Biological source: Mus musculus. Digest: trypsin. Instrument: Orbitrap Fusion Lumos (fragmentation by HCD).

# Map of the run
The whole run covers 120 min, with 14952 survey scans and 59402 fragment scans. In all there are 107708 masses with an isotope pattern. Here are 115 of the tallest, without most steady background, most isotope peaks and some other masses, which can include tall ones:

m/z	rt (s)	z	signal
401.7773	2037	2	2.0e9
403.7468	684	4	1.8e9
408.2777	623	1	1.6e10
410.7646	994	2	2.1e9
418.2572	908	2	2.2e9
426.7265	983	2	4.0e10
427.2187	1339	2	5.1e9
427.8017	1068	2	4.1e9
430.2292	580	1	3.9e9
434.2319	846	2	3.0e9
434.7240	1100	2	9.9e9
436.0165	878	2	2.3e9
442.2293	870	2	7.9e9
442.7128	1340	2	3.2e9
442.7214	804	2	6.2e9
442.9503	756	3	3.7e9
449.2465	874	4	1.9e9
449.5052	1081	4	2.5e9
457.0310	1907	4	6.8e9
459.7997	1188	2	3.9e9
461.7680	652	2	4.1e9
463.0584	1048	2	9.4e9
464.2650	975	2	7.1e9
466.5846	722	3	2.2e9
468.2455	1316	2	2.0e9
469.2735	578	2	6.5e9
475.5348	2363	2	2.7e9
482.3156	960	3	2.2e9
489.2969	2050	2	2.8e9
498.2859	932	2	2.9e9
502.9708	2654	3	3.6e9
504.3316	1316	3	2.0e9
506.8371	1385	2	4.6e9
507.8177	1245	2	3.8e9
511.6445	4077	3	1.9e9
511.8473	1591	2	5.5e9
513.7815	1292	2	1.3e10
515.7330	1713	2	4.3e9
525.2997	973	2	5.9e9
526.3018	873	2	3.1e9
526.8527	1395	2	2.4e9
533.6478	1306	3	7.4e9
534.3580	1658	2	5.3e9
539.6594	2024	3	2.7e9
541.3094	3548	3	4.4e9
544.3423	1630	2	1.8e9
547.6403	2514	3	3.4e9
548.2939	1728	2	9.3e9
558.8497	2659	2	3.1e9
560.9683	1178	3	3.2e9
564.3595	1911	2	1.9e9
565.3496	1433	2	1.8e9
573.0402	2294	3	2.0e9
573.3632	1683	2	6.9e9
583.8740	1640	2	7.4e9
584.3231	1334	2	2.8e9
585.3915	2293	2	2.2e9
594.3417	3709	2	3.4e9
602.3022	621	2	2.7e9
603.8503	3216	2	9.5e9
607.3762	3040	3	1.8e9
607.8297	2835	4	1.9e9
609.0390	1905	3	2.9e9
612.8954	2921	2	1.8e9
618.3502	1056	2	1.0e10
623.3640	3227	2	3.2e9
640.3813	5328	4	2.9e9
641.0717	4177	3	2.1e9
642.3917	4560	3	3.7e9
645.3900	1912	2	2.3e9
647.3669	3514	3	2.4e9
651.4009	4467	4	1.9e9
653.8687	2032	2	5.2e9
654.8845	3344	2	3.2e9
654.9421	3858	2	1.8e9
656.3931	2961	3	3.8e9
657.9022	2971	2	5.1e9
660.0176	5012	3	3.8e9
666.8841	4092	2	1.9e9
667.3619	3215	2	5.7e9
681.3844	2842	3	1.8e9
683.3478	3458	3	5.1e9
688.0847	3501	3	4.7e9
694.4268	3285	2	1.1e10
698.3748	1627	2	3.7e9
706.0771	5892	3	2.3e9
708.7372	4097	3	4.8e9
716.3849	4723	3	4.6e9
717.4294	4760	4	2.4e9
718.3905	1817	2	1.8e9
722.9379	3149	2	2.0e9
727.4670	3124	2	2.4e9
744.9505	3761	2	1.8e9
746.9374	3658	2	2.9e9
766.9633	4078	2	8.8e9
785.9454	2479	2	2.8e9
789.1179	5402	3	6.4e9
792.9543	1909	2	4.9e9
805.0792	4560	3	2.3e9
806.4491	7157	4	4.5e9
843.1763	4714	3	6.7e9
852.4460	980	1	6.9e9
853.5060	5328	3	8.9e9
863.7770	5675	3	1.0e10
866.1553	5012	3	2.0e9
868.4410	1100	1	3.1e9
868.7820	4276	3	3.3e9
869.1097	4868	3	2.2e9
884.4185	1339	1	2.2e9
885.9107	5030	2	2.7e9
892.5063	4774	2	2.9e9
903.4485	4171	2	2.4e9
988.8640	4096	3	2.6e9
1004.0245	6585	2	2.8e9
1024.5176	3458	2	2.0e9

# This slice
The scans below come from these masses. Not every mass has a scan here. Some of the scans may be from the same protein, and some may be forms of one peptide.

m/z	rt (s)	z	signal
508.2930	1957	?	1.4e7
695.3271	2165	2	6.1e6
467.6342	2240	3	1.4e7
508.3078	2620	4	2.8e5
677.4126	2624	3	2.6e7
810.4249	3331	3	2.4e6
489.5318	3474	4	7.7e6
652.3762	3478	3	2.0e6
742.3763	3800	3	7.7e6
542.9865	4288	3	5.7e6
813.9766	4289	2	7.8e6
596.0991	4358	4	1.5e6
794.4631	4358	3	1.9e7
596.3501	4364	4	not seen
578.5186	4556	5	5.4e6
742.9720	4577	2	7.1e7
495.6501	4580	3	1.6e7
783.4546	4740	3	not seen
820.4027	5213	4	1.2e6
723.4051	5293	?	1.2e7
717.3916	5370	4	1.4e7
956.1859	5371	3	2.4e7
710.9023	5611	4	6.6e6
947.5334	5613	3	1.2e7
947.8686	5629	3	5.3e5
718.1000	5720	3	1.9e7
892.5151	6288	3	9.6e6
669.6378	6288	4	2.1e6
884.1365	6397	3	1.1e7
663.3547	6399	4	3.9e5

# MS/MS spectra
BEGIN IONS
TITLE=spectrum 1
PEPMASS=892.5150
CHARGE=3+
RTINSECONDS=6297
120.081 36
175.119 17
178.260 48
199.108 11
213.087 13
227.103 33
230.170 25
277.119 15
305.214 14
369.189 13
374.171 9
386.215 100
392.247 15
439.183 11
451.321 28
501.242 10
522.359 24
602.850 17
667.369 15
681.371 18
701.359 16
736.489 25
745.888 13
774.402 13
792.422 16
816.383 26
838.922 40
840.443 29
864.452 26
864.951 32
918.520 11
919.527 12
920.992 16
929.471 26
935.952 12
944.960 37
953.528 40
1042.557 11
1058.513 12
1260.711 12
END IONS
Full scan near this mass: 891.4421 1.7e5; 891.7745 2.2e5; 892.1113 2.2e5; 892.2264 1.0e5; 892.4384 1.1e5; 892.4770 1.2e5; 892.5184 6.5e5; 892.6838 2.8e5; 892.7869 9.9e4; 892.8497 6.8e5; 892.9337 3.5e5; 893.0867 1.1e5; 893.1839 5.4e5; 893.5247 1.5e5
Top candidate: [TMTpro]-SWVDK[TMTpro]MQEDLVTLAK[TMTpro]
Confidence in the match: 99%
Not ruled out: nothing close
From: Voltage-dependent calcium channel subunit alpha-2/delta-1 (Cacna2d1, O08532)
Fragment annotation: b9(2+) iso1 at 864.95; y1 at 451.32; b9(2+) at 864.45; y4 at 736.49; y2 at 522.36; b4 at 792.42; b10(2+) at 920.99; b1 at 392.25; whole tag at 305.21

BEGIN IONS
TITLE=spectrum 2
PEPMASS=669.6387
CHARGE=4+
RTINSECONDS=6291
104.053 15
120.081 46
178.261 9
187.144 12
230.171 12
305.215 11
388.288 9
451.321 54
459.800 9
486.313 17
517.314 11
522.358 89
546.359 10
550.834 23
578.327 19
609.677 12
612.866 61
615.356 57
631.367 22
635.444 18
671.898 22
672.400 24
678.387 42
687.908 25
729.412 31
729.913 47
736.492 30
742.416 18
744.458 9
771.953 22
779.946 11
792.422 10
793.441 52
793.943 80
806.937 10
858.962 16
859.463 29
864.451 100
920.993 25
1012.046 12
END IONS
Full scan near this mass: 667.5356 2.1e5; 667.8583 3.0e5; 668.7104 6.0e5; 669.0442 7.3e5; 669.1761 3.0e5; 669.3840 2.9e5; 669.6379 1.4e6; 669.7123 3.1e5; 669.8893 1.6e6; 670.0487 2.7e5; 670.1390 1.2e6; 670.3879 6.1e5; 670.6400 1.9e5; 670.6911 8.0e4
Same neutral mass as scan 1, in a different charge state and at about the same time. Shared peaks include that scan's b4, b9(2+), b10(2+), y1, y2 and y4.
Top candidate: [TMTpro]-SWVDK[TMTpro]MQEDLVTLAK[TMTpro]
Confidence in the match: 99%
Not ruled out: nothing close
From: Voltage-dependent calcium channel subunit alpha-2/delta-1 (Cacna2d1, O08532)
Fragment annotation: b9(2+) at 864.45; y2 at 522.36; b5(2+) at 612.87; y1 at 451.32; b6(2+) at 678.39; y4 at 736.49; b10(2+) at 920.99; b2 at 578.33; y3 at 635.44; b7(2+) at 742.42; Imm-M at 104.05; b12-H2O(2+) at 1012.05; whole tag at 305.22; b8(2+) at 806.94; b4 at 792.42

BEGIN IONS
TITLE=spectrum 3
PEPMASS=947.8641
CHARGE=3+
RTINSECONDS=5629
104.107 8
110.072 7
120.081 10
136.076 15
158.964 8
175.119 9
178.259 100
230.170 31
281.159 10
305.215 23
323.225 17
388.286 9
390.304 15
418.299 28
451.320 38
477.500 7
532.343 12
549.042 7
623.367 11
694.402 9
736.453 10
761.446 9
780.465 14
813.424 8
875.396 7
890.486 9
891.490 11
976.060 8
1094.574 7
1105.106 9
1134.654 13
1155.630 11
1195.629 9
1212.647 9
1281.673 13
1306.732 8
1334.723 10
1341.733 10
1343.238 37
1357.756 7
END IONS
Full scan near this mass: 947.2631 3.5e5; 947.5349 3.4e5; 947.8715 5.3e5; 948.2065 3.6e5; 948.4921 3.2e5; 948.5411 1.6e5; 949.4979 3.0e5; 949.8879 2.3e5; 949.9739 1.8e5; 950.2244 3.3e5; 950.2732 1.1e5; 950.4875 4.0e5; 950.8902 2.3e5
Top candidate: [TMTpro]-INTQEYLDVLGRPMVLAGDK[TMTpro] selected as M+1
Confidence in the match: 90%
Not ruled out: nothing close
From: Voltage-dependent calcium channel subunit alpha-2/delta-1 (Cacna2d1, O08532)
Fragment annotation: y1 at 451.32; b1 at 418.30; whole tag at 305.22; a1 at 390.30; Imm-Y at 136.08; y12(2+) at 780.47; b8 at 1281.67; y8 at 1134.65; b2 at 532.34; y3 at 623.37; b5 iso1 at 891.49; b19(2+) at 1195.63; y4 at 694.40; b4 at 761.45; b5 at 890.49; y15(2+) at 976.06

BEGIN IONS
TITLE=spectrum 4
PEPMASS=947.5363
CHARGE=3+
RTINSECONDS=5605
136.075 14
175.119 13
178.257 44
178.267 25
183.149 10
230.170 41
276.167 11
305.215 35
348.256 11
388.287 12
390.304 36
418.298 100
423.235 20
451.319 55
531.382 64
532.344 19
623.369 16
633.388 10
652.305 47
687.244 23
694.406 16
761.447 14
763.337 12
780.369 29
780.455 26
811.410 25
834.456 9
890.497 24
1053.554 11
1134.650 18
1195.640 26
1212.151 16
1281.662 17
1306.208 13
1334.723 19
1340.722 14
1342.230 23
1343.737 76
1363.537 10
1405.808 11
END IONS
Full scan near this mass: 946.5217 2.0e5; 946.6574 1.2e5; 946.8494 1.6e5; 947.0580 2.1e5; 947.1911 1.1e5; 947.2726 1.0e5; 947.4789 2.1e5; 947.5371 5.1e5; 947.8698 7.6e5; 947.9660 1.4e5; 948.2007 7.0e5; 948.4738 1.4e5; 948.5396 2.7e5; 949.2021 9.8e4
Top candidate: [TMTpro]-INTQEYLDVLGRPMVLAGDK[TMTpro]
Confidence in the match: 99%
Not ruled out: nothing close
From: Voltage-dependent calcium channel subunit alpha-2/delta-1 (Cacna2d1, O08532)
Fragment annotation: b1 at 418.30; y1 at 451.32; a1 at 390.30; whole tag at 305.22; b19(2+) at 1195.64; b5 at 890.50; b2 at 532.34; y8 at 1134.65; b8 at 1281.66; y19(2+) at 1212.15; y4 at 694.41; y3 at 623.37; Imm-Y at 136.08; b4 at 761.45; b6 at 1053.55; b3 at 633.39

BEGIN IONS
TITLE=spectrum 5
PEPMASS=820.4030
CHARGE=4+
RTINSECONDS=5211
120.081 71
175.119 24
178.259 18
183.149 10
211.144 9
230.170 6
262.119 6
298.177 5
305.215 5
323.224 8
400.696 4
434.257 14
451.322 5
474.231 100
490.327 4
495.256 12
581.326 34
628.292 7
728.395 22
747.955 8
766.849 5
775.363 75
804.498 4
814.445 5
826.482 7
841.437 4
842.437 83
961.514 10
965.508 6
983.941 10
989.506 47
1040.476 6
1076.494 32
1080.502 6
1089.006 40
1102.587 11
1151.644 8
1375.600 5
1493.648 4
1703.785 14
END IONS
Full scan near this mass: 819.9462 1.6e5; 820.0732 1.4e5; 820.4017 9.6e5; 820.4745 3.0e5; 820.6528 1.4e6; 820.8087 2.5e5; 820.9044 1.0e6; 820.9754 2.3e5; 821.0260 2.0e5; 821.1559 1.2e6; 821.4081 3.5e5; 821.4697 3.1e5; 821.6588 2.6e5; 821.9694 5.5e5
Top candidate: [TMTpro]-EFFNFLPLSSQDPAPIREC[Carbamidomethyl]HDPSDR
Confidence in the match: 90%
Not ruled out: nothing close
From: Propionyl-CoA carboxylase beta chain, mitochondrial (Pccb, Q99MN9)
Fragment annotation: y4 at 474.23; b4 at 842.44; y13(2+) at 775.36; Imm-F at 120.08; b5 at 989.51; y19(2+) at 1089.01; b2 at 581.33; y1 at 175.12; b3 at 728.40; b1 at 434.26; b6 at 1102.59; LP-CO internal at 183.15; a5 at 961.51; y17(2+) at 983.94; LP internal at 211.14; PLSSQD internal at 628.29; y19-NH3(2+) at 1080.50; y18(2+) at 1040.48; FN internal at 262.12; a4 at 814.45; whole tag at 305.22; y13-NH3(2+) at 766.85; PLS internal at 298.18

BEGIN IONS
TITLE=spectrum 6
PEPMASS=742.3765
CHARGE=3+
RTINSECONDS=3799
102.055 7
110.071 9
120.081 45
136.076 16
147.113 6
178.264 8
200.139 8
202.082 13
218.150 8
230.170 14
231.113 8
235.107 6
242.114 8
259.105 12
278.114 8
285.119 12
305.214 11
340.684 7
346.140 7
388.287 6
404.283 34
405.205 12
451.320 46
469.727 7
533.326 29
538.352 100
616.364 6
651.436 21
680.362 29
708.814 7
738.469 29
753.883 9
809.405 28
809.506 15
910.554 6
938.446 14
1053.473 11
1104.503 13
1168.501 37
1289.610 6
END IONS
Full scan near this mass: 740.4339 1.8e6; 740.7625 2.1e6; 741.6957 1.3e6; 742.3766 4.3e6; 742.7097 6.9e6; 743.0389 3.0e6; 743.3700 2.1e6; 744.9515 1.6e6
Top candidate: [TMTpro]-VEM[Oxidation]EEDDFTASLSK[TMTpro]
Confidence in the match: 99%
Not ruled out: nothing close
From: Voltage-dependent calcium channel subunit alpha-2/delta-1 (Cacna2d1, O08532)
Fragment annotation: y2 at 538.35; y1 at 451.32; Imm-F at 120.08; b7 at 1168.50; b1 at 404.28; y4 at 738.47; b3 at 680.36; b2 at 533.33; b4 at 809.41; y3 at 651.44; y5 at 809.51; b5 at 938.45; b7-CH4SO at 1104.50; b6 at 1053.47; whole tag at 305.21; Imm-E at 102.06; y6 at 910.55; b3-CH4SO at 616.36

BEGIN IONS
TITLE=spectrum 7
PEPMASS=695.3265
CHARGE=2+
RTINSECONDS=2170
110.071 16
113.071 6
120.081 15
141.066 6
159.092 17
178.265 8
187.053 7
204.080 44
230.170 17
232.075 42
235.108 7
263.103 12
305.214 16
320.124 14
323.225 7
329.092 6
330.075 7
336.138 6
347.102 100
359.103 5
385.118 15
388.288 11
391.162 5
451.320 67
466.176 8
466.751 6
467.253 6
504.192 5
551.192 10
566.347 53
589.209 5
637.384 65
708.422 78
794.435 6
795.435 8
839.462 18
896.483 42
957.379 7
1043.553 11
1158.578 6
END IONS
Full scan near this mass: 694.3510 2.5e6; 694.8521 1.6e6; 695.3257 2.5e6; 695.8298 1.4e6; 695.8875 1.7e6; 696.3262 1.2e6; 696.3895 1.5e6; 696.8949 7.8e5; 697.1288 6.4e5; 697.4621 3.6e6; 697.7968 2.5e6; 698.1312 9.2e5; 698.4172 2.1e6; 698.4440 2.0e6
Top candidate: C[Carbamidomethyl]ADFGMAADK[TMTpro]
Confidence in the match: 99%
Not ruled out: nothing close
From: Propionyl-CoA carboxylase beta chain, mitochondrial (Pccb, Q99MN9)
Fragment annotation: b3 at 347.10; y4 at 708.42; y1 at 451.32; y3 at 637.38; y2 at 566.35; a2 at 204.08; y6 at 896.48; b2 at 232.08; y5 at 839.46; whole tag at 305.21; Imm-F at 120.08; DFG internal at 320.12; DF internal at 263.10; y7 at 1043.55; b5 at 551.19; DF-CO internal at 235.11; y8 at 1158.58; b3-H2O at 329.09; FGM internal at 336.14; ADFG internal at 391.16

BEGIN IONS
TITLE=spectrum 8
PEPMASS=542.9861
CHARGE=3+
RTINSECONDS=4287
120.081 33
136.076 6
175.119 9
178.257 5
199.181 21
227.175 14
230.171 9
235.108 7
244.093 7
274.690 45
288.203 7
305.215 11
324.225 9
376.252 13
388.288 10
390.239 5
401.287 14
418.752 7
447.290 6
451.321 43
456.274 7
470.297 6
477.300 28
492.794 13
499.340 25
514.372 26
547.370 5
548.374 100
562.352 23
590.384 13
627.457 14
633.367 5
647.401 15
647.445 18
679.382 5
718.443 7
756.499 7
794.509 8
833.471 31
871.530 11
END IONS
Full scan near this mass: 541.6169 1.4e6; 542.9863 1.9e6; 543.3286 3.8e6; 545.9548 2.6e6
Top candidate: LLYAFAEATVPK[TMTpro]
Confidence in the match: 99%
Not ruled out: nothing close
From: Propionyl-CoA carboxylase beta chain, mitochondrial (Pccb, Q99MN9)
Fragment annotation: y2 at 548.37; y2(2+) at 274.69; y1 at 451.32; Imm-F at 120.08; a2 at 199.18; y3 at 647.45; b2 at 227.18; whole tag at 305.22; y3(2+) at 324.23; YA internal at 235.11; Imm-Y at 136.08; b6 at 679.38; b3 at 390.24

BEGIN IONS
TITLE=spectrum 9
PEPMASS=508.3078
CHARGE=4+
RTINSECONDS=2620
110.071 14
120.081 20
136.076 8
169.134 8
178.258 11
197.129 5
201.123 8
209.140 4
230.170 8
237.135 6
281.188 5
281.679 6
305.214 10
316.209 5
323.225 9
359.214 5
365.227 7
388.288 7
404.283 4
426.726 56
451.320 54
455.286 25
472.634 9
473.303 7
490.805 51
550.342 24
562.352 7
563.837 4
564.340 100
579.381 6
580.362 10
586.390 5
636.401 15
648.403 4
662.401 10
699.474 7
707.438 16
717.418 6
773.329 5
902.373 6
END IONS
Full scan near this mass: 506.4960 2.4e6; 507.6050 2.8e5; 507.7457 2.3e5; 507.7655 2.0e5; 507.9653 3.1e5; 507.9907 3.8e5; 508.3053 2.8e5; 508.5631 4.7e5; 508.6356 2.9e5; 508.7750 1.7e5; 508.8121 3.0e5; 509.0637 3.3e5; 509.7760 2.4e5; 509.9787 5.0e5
Top candidate: [TMTpro]-GK[TMTpro]DAFPVAGQK[TMTpro]
Confidence in the match: 90%
Not ruled out: nothing close
From: UV excision repair protein RAD23 homolog B (Rad23b, P54728)
Fragment annotation: b5(2+) at 564.34; y1 at 451.32; b4(2+) at 490.81; b3(2+) at 455.29; Imm-F at 120.08; y4 at 707.44; y3 at 636.40; whole tag at 305.21; b7(2+) at 662.40; PV-CO internal at 169.13; y2-NH3 at 562.35; y2-NH3(2+) at 281.68; b9-H2O(2+) at 717.42; y2 at 579.38; PV internal at 197.13

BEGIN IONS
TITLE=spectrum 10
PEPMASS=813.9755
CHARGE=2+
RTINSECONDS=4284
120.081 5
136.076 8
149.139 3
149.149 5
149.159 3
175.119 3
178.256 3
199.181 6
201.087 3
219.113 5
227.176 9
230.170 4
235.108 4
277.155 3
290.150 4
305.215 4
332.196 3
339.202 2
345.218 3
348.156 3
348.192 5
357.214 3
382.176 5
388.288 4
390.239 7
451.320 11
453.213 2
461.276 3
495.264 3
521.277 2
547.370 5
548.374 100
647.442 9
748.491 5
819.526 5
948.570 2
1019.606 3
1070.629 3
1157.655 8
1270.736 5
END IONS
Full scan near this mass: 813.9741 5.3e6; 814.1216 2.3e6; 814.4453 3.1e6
Same neutral mass as scan 8, at another charge and at about the same time. The peaks in common include scan 8's b2, b3, y1, y2 and y3.
Top candidate: LLYAFAEATVPK[TMTpro]
Confidence in the match: 99%
Not ruled out: nothing close
From: Propionyl-CoA carboxylase beta chain, mitochondrial (Pccb, Q99MN9)
Fragment annotation: y2 at 548.37; y1 at 451.32; y3 at 647.44; b2 at 227.18; Imm-Y at 136.08; b3 at 390.24; a2 at 199.18; y5 at 819.53; YAF internal at 382.18; y4 at 748.49; LYA internal at 348.19; AF internal at 219.11; Imm-F at 120.08; whole tag at 305.22; YA internal at 235.11; AFA internal at 290.15; b4 at 461.28; AE internal at 201.09; FAE internal at 348.16; LY internal at 277.16; LYAF internal at 495.26; y7 at 1019.61; YAFA internal at 453.21; y6 at 948.57

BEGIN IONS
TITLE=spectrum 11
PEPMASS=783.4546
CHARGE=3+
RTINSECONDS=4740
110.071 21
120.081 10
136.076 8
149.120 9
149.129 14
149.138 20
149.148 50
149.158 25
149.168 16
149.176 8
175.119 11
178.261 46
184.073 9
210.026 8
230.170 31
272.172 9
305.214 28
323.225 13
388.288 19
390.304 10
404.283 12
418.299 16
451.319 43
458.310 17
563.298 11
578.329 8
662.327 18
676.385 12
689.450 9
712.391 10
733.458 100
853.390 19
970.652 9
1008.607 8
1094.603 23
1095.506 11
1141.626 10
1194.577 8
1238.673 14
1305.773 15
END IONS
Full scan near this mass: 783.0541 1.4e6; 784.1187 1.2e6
Top candidate: [TMTpro]-IC[Carbamidomethyl]C[Carbamidomethyl]DLEVLASK[TMTpro]K[TMTpro]
Confidence in the match: 99%
Not ruled out: nothing close
From: Propionyl-CoA carboxylase beta chain, mitochondrial (Pccb, Q99MN9)
Fragment annotation: y1 at 451.32; whole tag at 305.21; b4 at 853.39; b1 at 418.30; b6 at 1095.51; a1 at 390.30; y3 at 970.65; b2 at 578.33; b7 at 1194.58

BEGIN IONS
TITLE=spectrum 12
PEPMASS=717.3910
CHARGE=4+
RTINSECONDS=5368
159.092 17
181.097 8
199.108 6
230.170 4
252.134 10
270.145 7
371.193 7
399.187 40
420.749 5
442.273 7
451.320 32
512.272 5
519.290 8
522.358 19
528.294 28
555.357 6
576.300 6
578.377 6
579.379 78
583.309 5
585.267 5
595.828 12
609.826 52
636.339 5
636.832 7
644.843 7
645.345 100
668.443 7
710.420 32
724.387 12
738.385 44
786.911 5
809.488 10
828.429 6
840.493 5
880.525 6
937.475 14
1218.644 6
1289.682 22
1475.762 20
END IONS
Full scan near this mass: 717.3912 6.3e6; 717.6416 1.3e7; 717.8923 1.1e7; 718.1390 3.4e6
Top candidate: [TMTpro]-HLLGDTNYAWPTAEIAVMGAK[TMTpro]
Confidence in the match: 99%
Not ruled out: nothing close
From: Propionyl-CoA carboxylase beta chain, mitochondrial (Pccb, Q99MN9)
Fragment annotation: b9(2+) at 645.35; y3 at 579.38; b8(2+) at 609.83; b10(2+) at 738.39; PTAE internal at 399.19; y4 at 710.42; y1 at 451.32; b7(2+) at 528.29; b9 at 1289.68; b10 at 1475.76; y2 at 522.36; Imm-W at 159.09; b14(2+) at 937.48; PTA-H2O internal at 252.13; y5 at 809.49; PT-H2O internal at 181.10; b7-H2O(2+) at 519.29; b9-NH3(2+) at 636.83; b3 at 668.44; PTA internal at 270.15; b1 at 442.27; b2 at 555.36; PT internal at 199.11; b12-H2O(2+) at 828.43; b8 at 1218.64; y6 at 880.53; b5(2+) at 420.75; PTAEIA internal at 583.31; PTAEI internal at 512.27; b9-H2O(2+) at 636.34; b5 at 840.49; b11(2+) at 786.91

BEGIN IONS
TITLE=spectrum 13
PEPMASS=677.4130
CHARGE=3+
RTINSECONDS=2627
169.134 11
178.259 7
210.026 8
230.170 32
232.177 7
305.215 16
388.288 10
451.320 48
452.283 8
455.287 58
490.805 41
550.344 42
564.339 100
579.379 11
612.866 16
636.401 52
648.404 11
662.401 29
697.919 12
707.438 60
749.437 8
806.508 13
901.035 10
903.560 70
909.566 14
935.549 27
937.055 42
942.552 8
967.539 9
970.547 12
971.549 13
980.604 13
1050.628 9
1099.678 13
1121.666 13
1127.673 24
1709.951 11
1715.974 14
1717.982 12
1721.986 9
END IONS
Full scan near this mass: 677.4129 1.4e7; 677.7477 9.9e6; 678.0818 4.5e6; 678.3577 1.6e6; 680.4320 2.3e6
Same neutral mass as scan 9, at another charge and at about the same time. The peaks in common include scan 9's b3(2+), b4(2+), b5(2+), b7(2+), y1, y2, y3 and y4.
Top candidate: [TMTpro]-GK[TMTpro]DAFPVAGQK[TMTpro]
Confidence in the match: 99%
Not ruled out: nothing close
From: UV excision repair protein RAD23 homolog B (Rad23b, P54728)
Fragment annotation: b5(2+) at 564.34; y6 at 903.56; y4 at 707.44; b3(2+) at 455.29; y3 at 636.40; y1 at 451.32; b4(2+) at 490.81; b7(2+) at 662.40; b5 at 1127.67; whole tag at 305.22; b6(2+) at 612.87; b3 at 909.57; b4 at 980.60; a5 at 1099.68; y5 at 806.51; y8 at 1121.67; b8(2+) at 697.92; y2 at 579.38; y7 at 1050.63; y6(2+) at 452.28

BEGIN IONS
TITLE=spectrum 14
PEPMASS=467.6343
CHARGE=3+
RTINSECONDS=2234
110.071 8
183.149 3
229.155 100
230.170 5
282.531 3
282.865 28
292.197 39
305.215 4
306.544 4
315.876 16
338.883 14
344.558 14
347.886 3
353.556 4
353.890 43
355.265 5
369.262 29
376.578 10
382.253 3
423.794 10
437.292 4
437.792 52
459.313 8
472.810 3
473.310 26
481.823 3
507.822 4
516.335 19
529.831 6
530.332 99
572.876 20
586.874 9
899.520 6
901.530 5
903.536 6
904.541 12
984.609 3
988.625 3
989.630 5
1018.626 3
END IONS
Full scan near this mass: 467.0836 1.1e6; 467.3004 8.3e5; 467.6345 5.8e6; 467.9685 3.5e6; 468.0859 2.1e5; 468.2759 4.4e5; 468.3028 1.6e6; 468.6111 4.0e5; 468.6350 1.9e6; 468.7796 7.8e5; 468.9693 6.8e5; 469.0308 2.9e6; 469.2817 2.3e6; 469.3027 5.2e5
Top candidate: [TMTpro]-K[TMTpro]HANIPL
Confidence in the match: 98%
Not ruled out: nothing close
From: Propionyl-CoA carboxylase beta chain, mitochondrial (Pccb, Q99MN9)
Fragment annotation: y2 at 229.16; b4(2+) at 530.33; b2(2+) at 437.79; b1(2+) at 369.26; b3(2+) at 473.31; b5(2+) at 586.87; Imm-H at 110.07; whole tag at 305.22

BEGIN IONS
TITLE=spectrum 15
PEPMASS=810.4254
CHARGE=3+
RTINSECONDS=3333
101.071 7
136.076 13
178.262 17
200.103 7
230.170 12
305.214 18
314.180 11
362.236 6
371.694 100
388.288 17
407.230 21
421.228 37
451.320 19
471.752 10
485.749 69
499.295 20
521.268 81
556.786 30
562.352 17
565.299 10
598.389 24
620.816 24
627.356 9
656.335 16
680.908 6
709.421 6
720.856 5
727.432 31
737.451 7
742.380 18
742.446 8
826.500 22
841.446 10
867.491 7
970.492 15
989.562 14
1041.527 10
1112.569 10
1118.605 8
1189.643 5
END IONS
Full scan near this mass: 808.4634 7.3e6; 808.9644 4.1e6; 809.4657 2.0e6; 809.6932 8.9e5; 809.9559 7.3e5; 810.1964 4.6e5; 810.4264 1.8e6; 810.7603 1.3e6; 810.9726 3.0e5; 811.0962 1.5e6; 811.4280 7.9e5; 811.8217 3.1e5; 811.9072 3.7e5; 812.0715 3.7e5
Top candidate: [TMTpro]-GHQDVEAAQAEYVEK[TMTpro]F
Confidence in the match: 99%
Not ruled out: nothing close
From: Propionyl-CoA carboxylase beta chain, mitochondrial (Pccb, Q99MN9)
Fragment annotation: b4(2+) at 371.69; b7(2+) at 521.27; b6(2+) at 485.75; b5(2+) at 421.23; y3 at 727.43; b8(2+) at 556.79; b9(2+) at 620.82; y2 at 598.39; y4 at 826.50; b2 at 499.30; whole tag at 305.21; b4 at 742.38; EK[TMTpro] internal at 562.35; b10(2+) at 656.34; b6 at 970.49; y5 at 989.56; Imm-Y at 136.08; b3(2+) at 314.18; b7 at 1041.53; b8 at 1112.57; b5 at 841.45; b3 at 627.36; y6 at 1118.61; Imm-Q at 101.07; AQ internal at 200.10; y3-H2O at 709.42; b1 at 362.24; y7 at 1189.64; b11(2+) at 720.86

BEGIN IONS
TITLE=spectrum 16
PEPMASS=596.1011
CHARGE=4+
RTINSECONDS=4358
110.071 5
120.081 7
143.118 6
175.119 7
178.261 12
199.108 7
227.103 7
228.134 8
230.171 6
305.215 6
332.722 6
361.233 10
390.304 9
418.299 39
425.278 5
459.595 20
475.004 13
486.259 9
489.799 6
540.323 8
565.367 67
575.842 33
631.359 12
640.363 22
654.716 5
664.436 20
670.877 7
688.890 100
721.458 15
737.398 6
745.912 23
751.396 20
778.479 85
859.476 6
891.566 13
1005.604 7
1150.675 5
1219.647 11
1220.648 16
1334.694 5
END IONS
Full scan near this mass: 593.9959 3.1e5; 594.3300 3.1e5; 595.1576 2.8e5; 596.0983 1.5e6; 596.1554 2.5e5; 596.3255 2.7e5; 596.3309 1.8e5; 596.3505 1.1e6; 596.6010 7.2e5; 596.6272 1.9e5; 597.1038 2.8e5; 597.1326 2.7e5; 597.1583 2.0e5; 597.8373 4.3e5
Top candidate: [TMTpro]-IFVGGLNPEATEEK[TMTpro]IR
Confidence in the match: 99%
Not ruled out: nothing close
From: Heterogeneous nuclear ribonucleoprotein A/B (Hnrnpab, Q99020)
Fragment annotation: y9(2+) at 688.89; b5 at 778.48; b2 at 565.37; b1 at 418.30; y7(2+) at 575.84; y10(2+) at 745.91; y8(2+) at 640.36; b3 at 664.44; y9(3+) at 459.60; b4 at 721.46; b6 at 891.57; y8-H2O(2+) at 631.36; a1 at 390.30; y6(2+) at 540.32; LN internal at 228.13; b7 at 1005.60; Imm-F at 120.08; PE internal at 227.10; PE-CO internal at 199.11; y1 at 175.12; y5(2+) at 489.80; whole tag at 305.22; y13(2+) at 859.48; y10-NH3(2+) at 737.40; y4(2+) at 425.28; y7 at 1150.68

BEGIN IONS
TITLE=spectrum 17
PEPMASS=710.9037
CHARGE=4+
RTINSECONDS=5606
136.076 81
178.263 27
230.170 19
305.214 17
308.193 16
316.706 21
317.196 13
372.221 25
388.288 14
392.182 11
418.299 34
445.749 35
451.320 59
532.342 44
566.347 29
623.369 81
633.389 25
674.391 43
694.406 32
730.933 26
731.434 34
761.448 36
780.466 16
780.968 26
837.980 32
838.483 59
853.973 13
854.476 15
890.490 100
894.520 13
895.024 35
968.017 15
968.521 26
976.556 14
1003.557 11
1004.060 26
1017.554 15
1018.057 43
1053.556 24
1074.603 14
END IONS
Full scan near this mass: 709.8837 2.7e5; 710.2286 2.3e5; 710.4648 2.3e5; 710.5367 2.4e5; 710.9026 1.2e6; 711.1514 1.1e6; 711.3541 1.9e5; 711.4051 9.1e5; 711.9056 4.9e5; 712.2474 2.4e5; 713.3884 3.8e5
Same neutral mass as scan 4, in a different charge state and at about the same time. Shared peaks include that scan's b2, b3, b4, b5, b6, y1, y3 and y4.
Top candidate: [TMTpro]-INTQEYLDVLGRPMVLAGDK[TMTpro]
Confidence in the match: 99%
Not ruled out: nothing close
From: Voltage-dependent calcium channel subunit alpha-2/delta-1 (Cacna2d1, O08532)
Fragment annotation: b5 at 890.49; y3 at 623.37; Imm-Y at 136.08; y1 at 451.32; y13(2+) iso1 at 838.48; b2 at 532.34; y10(2+) at 674.39; b4 at 761.45; y11(2+) iso1 at 731.43; b1 at 418.30; y4 at 694.41; y13(2+) at 837.98; y2 at 566.35; y12(2+) iso1 at 780.97; y11(2+) at 730.93; b14(2+) iso1 at 968.52; b3 at 633.39; b6 at 1053.56; whole tag at 305.21; y12(2+) at 780.47; b14(2+) at 968.02; b12(2+) iso1 at 854.48; b15(2+) at 1017.55; y14(2+) at 894.52; b12(2+) at 853.97; YLD internal at 392.18

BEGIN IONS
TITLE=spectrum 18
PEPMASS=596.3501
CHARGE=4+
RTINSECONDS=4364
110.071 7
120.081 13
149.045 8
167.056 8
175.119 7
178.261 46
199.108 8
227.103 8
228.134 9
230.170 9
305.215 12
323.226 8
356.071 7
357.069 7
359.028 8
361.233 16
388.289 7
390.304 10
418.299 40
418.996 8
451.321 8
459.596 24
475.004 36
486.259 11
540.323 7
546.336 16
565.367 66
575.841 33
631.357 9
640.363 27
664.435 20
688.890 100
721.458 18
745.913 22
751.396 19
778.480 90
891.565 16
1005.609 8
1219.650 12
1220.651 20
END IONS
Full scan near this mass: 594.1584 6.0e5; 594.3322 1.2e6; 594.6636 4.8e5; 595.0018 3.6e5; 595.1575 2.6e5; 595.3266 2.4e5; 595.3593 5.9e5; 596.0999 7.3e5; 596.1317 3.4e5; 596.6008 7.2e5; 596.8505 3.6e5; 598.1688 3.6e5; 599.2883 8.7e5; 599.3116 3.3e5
Top candidate: [TMTpro]-IFVGGLNPEATEEK[TMTpro]IR selected as M+1
Confidence in the match: 99%
Not ruled out: nothing close
From: Heterogeneous nuclear ribonucleoprotein A/B (Hnrnpab, Q99020)
Fragment annotation: y9(2+) at 688.89; b5 at 778.48; b2 at 565.37; b1 at 418.30; y7(2+) at 575.84; y8(2+) at 640.36; y9(3+) at 459.60; y10(2+) at 745.91; b3 at 664.44; b4 at 721.46; b6 at 891.57; Imm-F at 120.08; whole tag at 305.22; a1 at 390.30; y8-H2O(2+) at 631.36; LN internal at 228.13; b7 at 1005.61; PE-CO internal at 199.11; PE internal at 227.10; y6(2+) at 540.32; y1 at 175.12

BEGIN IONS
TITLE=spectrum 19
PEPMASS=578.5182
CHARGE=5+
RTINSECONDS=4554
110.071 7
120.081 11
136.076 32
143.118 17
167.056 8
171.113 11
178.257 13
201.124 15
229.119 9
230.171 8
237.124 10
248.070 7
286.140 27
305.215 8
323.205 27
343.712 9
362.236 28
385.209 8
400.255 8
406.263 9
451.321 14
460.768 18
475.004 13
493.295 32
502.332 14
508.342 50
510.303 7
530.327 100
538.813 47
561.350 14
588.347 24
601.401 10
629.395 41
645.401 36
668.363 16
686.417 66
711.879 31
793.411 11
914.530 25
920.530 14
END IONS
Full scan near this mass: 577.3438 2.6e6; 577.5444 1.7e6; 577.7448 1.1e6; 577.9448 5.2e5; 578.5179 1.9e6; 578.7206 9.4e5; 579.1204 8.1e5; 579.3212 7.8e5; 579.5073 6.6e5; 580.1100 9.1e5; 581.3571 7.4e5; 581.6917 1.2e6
Top candidate: [TMTpro]-GPAIGIDLGTTYSC[Carbamidomethyl]VGVFQHGK[TMTpro] selected as M+3
Confidence in the match: 99%
Not ruled out: nothing close
From: Heat shock-related 70 kDa protein 2 (Hspa2, P17156)
Fragment annotation: b3 at 530.33; y2 at 508.34; y7(2+) at 538.81; y3 at 645.40; Imm-Y at 136.08; y10(2+) at 711.88; b1 at 362.24; y3(2+) at 323.21; GID internal at 286.14; y8(2+) at 588.35; y5(2+) at 460.77; IG-CO internal at 143.12; y9(2+) at 668.36; ID-CO internal at 201.12; y1 at 451.32; y5 at 920.53; a3 at 502.33; Imm-F at 120.08; y11(2+) at 793.41; IG internal at 171.11; ID internal at 229.12; whole tag at 305.22; y6(2+) at 510.30; SC[Carbamidomethyl] internal at 248.07; Imm-H at 110.07

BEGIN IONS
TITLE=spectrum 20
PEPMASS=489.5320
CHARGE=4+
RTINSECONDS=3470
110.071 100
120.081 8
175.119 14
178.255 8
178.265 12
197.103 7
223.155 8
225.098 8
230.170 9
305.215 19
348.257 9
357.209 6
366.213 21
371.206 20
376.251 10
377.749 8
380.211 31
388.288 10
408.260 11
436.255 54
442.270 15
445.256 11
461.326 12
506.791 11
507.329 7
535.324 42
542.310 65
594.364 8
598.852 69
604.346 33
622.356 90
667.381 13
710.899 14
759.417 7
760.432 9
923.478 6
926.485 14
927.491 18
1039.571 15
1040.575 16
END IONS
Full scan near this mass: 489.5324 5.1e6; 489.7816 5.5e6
Top candidate: [TMTpro]-MVSHLAEEFK[TMTpro]R
Confidence in the match: 99%
Not ruled out: nothing close
From: Heat shock-related 70 kDa protein 2 (Hspa2, P17156)
Fragment annotation: Imm-H at 110.07; b3 at 622.36; y7(2+) at 598.85; y6(2+) at 542.31; b1 at 436.26; b2 at 535.32; b3-H2O at 604.35; b4(2+) at 380.21; b4-H2O(2+) at 371.21; whole tag at 305.22; y4(2+) at 442.27; y9(2+) at 710.90; y1 at 175.12; y8(2+) at 667.38; y5(2+) at 506.79; y8(3+) at 445.26; a1 at 408.26; y10(2+) at 760.43; y3(2+) at 377.75; SH internal at 225.10; a3 at 594.36; Imm-F at 120.08; b4 at 759.42; a2 at 507.33; SH-CO internal at 197.10

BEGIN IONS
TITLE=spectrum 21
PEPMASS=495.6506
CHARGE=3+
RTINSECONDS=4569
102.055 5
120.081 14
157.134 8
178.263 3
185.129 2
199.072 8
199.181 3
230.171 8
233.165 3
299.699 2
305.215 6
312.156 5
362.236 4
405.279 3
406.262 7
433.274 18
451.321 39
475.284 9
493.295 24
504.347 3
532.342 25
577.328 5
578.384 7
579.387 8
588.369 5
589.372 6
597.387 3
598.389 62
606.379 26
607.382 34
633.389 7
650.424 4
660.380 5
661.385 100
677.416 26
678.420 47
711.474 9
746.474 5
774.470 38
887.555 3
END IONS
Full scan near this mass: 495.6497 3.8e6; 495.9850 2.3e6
Top candidate: [TMTpro]-GAVEIIFK[TMTpro]
Confidence in the match: 99%
Not ruled out: nothing close
From: Propionyl-CoA carboxylase beta chain, mitochondrial (Pccb, Q99MN9)
Fragment annotation: b4 at 661.39; y2 at 598.39; y1 at 451.32; b5 at 774.47; b3 at 532.34; b2 at 433.27; Imm-F at 120.08; y3 at 711.47; a4 at 633.39; whole tag at 305.22; Imm-E at 102.06; a5 at 746.47; b1 at 362.24; a3 at 504.35; b6 at 887.56; a2 at 405.28; y2(2+) at 299.70

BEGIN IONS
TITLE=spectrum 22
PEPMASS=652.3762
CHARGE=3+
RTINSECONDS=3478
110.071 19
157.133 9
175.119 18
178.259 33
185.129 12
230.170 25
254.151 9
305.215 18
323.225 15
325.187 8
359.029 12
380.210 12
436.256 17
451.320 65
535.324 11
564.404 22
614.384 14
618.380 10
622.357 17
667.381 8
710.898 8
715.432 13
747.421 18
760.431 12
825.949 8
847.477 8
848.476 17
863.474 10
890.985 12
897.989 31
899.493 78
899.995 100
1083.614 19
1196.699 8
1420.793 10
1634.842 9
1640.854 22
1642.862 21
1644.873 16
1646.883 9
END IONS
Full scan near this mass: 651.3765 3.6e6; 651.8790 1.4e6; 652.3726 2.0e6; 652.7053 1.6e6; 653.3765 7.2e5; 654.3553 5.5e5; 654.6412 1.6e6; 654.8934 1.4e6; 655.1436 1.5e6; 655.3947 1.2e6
Same neutral mass as scan 20, in a different charge state and at about the same time. Recurring here: scan 20's b1, b2, b3, b4(2+), y1, y8(2+), y9(2+) and y10(2+).
Top candidate: [TMTpro]-MVSHLAEEFK[TMTpro]R
Confidence in the match: 99%
Not ruled out: nothing close
From: Heat shock-related 70 kDa protein 2 (Hspa2, P17156)
Fragment annotation: Imm-H at 110.07; y6 at 1083.61; whole tag at 305.22; y1 at 175.12; b1 at 436.26; b3 at 622.36; b4(2+) at 380.21; y10(2+) at 760.43; b2 at 535.32; y9 at 1420.79; y7 at 1196.70; y9(2+) at 710.90; y8(2+) at 667.38

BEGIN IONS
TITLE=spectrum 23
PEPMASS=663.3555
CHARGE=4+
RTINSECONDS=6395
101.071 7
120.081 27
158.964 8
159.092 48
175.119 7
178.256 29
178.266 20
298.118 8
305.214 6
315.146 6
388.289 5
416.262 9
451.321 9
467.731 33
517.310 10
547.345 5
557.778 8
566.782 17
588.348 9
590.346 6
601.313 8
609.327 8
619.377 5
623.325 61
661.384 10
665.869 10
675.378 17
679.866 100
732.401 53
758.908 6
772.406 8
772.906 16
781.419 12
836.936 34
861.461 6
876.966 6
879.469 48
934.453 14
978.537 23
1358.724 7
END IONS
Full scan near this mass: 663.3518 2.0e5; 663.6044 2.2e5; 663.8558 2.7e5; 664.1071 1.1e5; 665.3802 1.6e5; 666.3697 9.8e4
Top candidate: [TMTpro]-NRDEDPTLLWQVFGSATGLAR
Confidence in the match: 99%
Not ruled out: nothing close
From: Voltage-dependent calcium channel subunit alpha-2/delta-1 (Cacna2d1, O08532)
Fragment annotation: b9(2+) at 679.87; b8(2+) at 623.33; y8 at 732.40; Imm-W at 159.09; y9 at 879.47; b11(2+) at 836.94; b5(2+) at 467.73; Imm-F at 120.08; y10 at 978.54; b7(2+) at 566.78; y7 at 675.38; b10(2+) at 772.91; b5 at 934.45; y5 at 517.31; y6 at 588.35; y4 at 416.26; b7-H2O(2+) at 557.78; Imm-Q at 101.07; y1 at 175.12; b9 at 1358.72; WQ internal at 315.15; whole tag at 305.21; y9-H2O at 861.46

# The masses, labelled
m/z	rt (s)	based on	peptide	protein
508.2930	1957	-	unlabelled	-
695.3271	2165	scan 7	C[Carbamidomethyl]ADFGMAADK[TMTpro]	Pccb
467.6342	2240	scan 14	[TMTpro]-K[TMTpro]HANIPL	Pccb
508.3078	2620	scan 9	[TMTpro]-GK[TMTpro]DAFPVAGQK[TMTpro]	Rad23b
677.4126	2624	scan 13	[TMTpro]-GK[TMTpro]DAFPVAGQK[TMTpro]	Rad23b
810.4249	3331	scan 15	[TMTpro]-GHQDVEAAQAEYVEK[TMTpro]F	Pccb
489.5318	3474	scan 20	[TMTpro]-MVSHLAEEFK[TMTpro]R	Hspa2
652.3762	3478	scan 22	[TMTpro]-MVSHLAEEFK[TMTpro]R	Hspa2
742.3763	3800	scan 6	[TMTpro]-VEM[Oxidation]EEDDFTASLSK[TMTpro]	Cacna2d1
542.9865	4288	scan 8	LLYAFAEATVPK[TMTpro]	Pccb
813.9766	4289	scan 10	LLYAFAEATVPK[TMTpro]	Pccb
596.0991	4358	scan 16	[TMTpro]-IFVGGLNPEATEEK[TMTpro]IR	Hnrnpab
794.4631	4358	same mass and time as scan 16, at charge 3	[TMTpro]-IFVGGLNPEATEEK[TMTpro]IR	Hnrnpab
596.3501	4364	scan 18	[TMTpro]-IFVGGLNPEATEEK[TMTpro]IR selected as M+1	Hnrnpab
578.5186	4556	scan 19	[TMTpro]-GPAIGIDLGTTYSC[Carbamidomethyl]VGVFQHGK[TMTpro] selected as M+3	Hspa2
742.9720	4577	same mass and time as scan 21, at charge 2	[TMTpro]-GAVEIIFK[TMTpro]	Pccb
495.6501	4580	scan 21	[TMTpro]-GAVEIIFK[TMTpro]	Pccb
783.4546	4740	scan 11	[TMTpro]-IC[Carbamidomethyl]C[Carbamidomethyl]DLEVLASK[TMTpro]K[TMTpro]	Pccb
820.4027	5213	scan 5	[TMTpro]-EFFNFLPLSSQDPAPIREC[Carbamidomethyl]HDPSDR	Pccb
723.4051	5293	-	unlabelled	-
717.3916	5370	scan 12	[TMTpro]-HLLGDTNYAWPTAEIAVMGAK[TMTpro]	Pccb
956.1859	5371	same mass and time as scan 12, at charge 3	[TMTpro]-HLLGDTNYAWPTAEIAVMGAK[TMTpro]	Pccb
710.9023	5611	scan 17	[TMTpro]-INTQEYLDVLGRPMVLAGDK[TMTpro]	Cacna2d1
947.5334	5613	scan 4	[TMTpro]-INTQEYLDVLGRPMVLAGDK[TMTpro]	Cacna2d1
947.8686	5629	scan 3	[TMTpro]-INTQEYLDVLGRPMVLAGDK[TMTpro] selected as M+1	Cacna2d1
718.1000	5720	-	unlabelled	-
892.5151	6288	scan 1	[TMTpro]-SWVDK[TMTpro]MQEDLVTLAK[TMTpro]	Cacna2d1
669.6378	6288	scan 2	[TMTpro]-SWVDK[TMTpro]MQEDLVTLAK[TMTpro]	Cacna2d1
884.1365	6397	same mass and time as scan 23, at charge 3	[TMTpro]-NRDEDPTLLWQVFGSATGLAR	Cacna2d1
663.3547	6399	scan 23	[TMTpro]-NRDEDPTLLWQVFGSATGLAR	Cacna2d1

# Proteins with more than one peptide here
- Scans 1, 2, 3, 4, 6, 17 and 23: 4 peptides of Voltage-dependent calcium channel subunit alpha-2/delta-1 (Cacna2d1, O08532). These scans cover residues 35-49, 196-216, 421-440 and 958-971 of its 1103 residues.
- Scans 5, 7, 8, 10, 11, 12, 14, 15 and 21: 8 peptides of Propionyl-CoA carboxylase beta chain, mitochondrial (Pccb, Q99MN9). These scans cover residues 92-101, 275-299, 417-428, 448-492, 517-528 and 535-541 of its 541 residues.
- Scans 19, 20 and 22: 2 peptides of Heat shock-related 70 kDa protein 2 (Hspa2, P17156). These scans cover residues 5-26 and 240-250 of its 633 residues.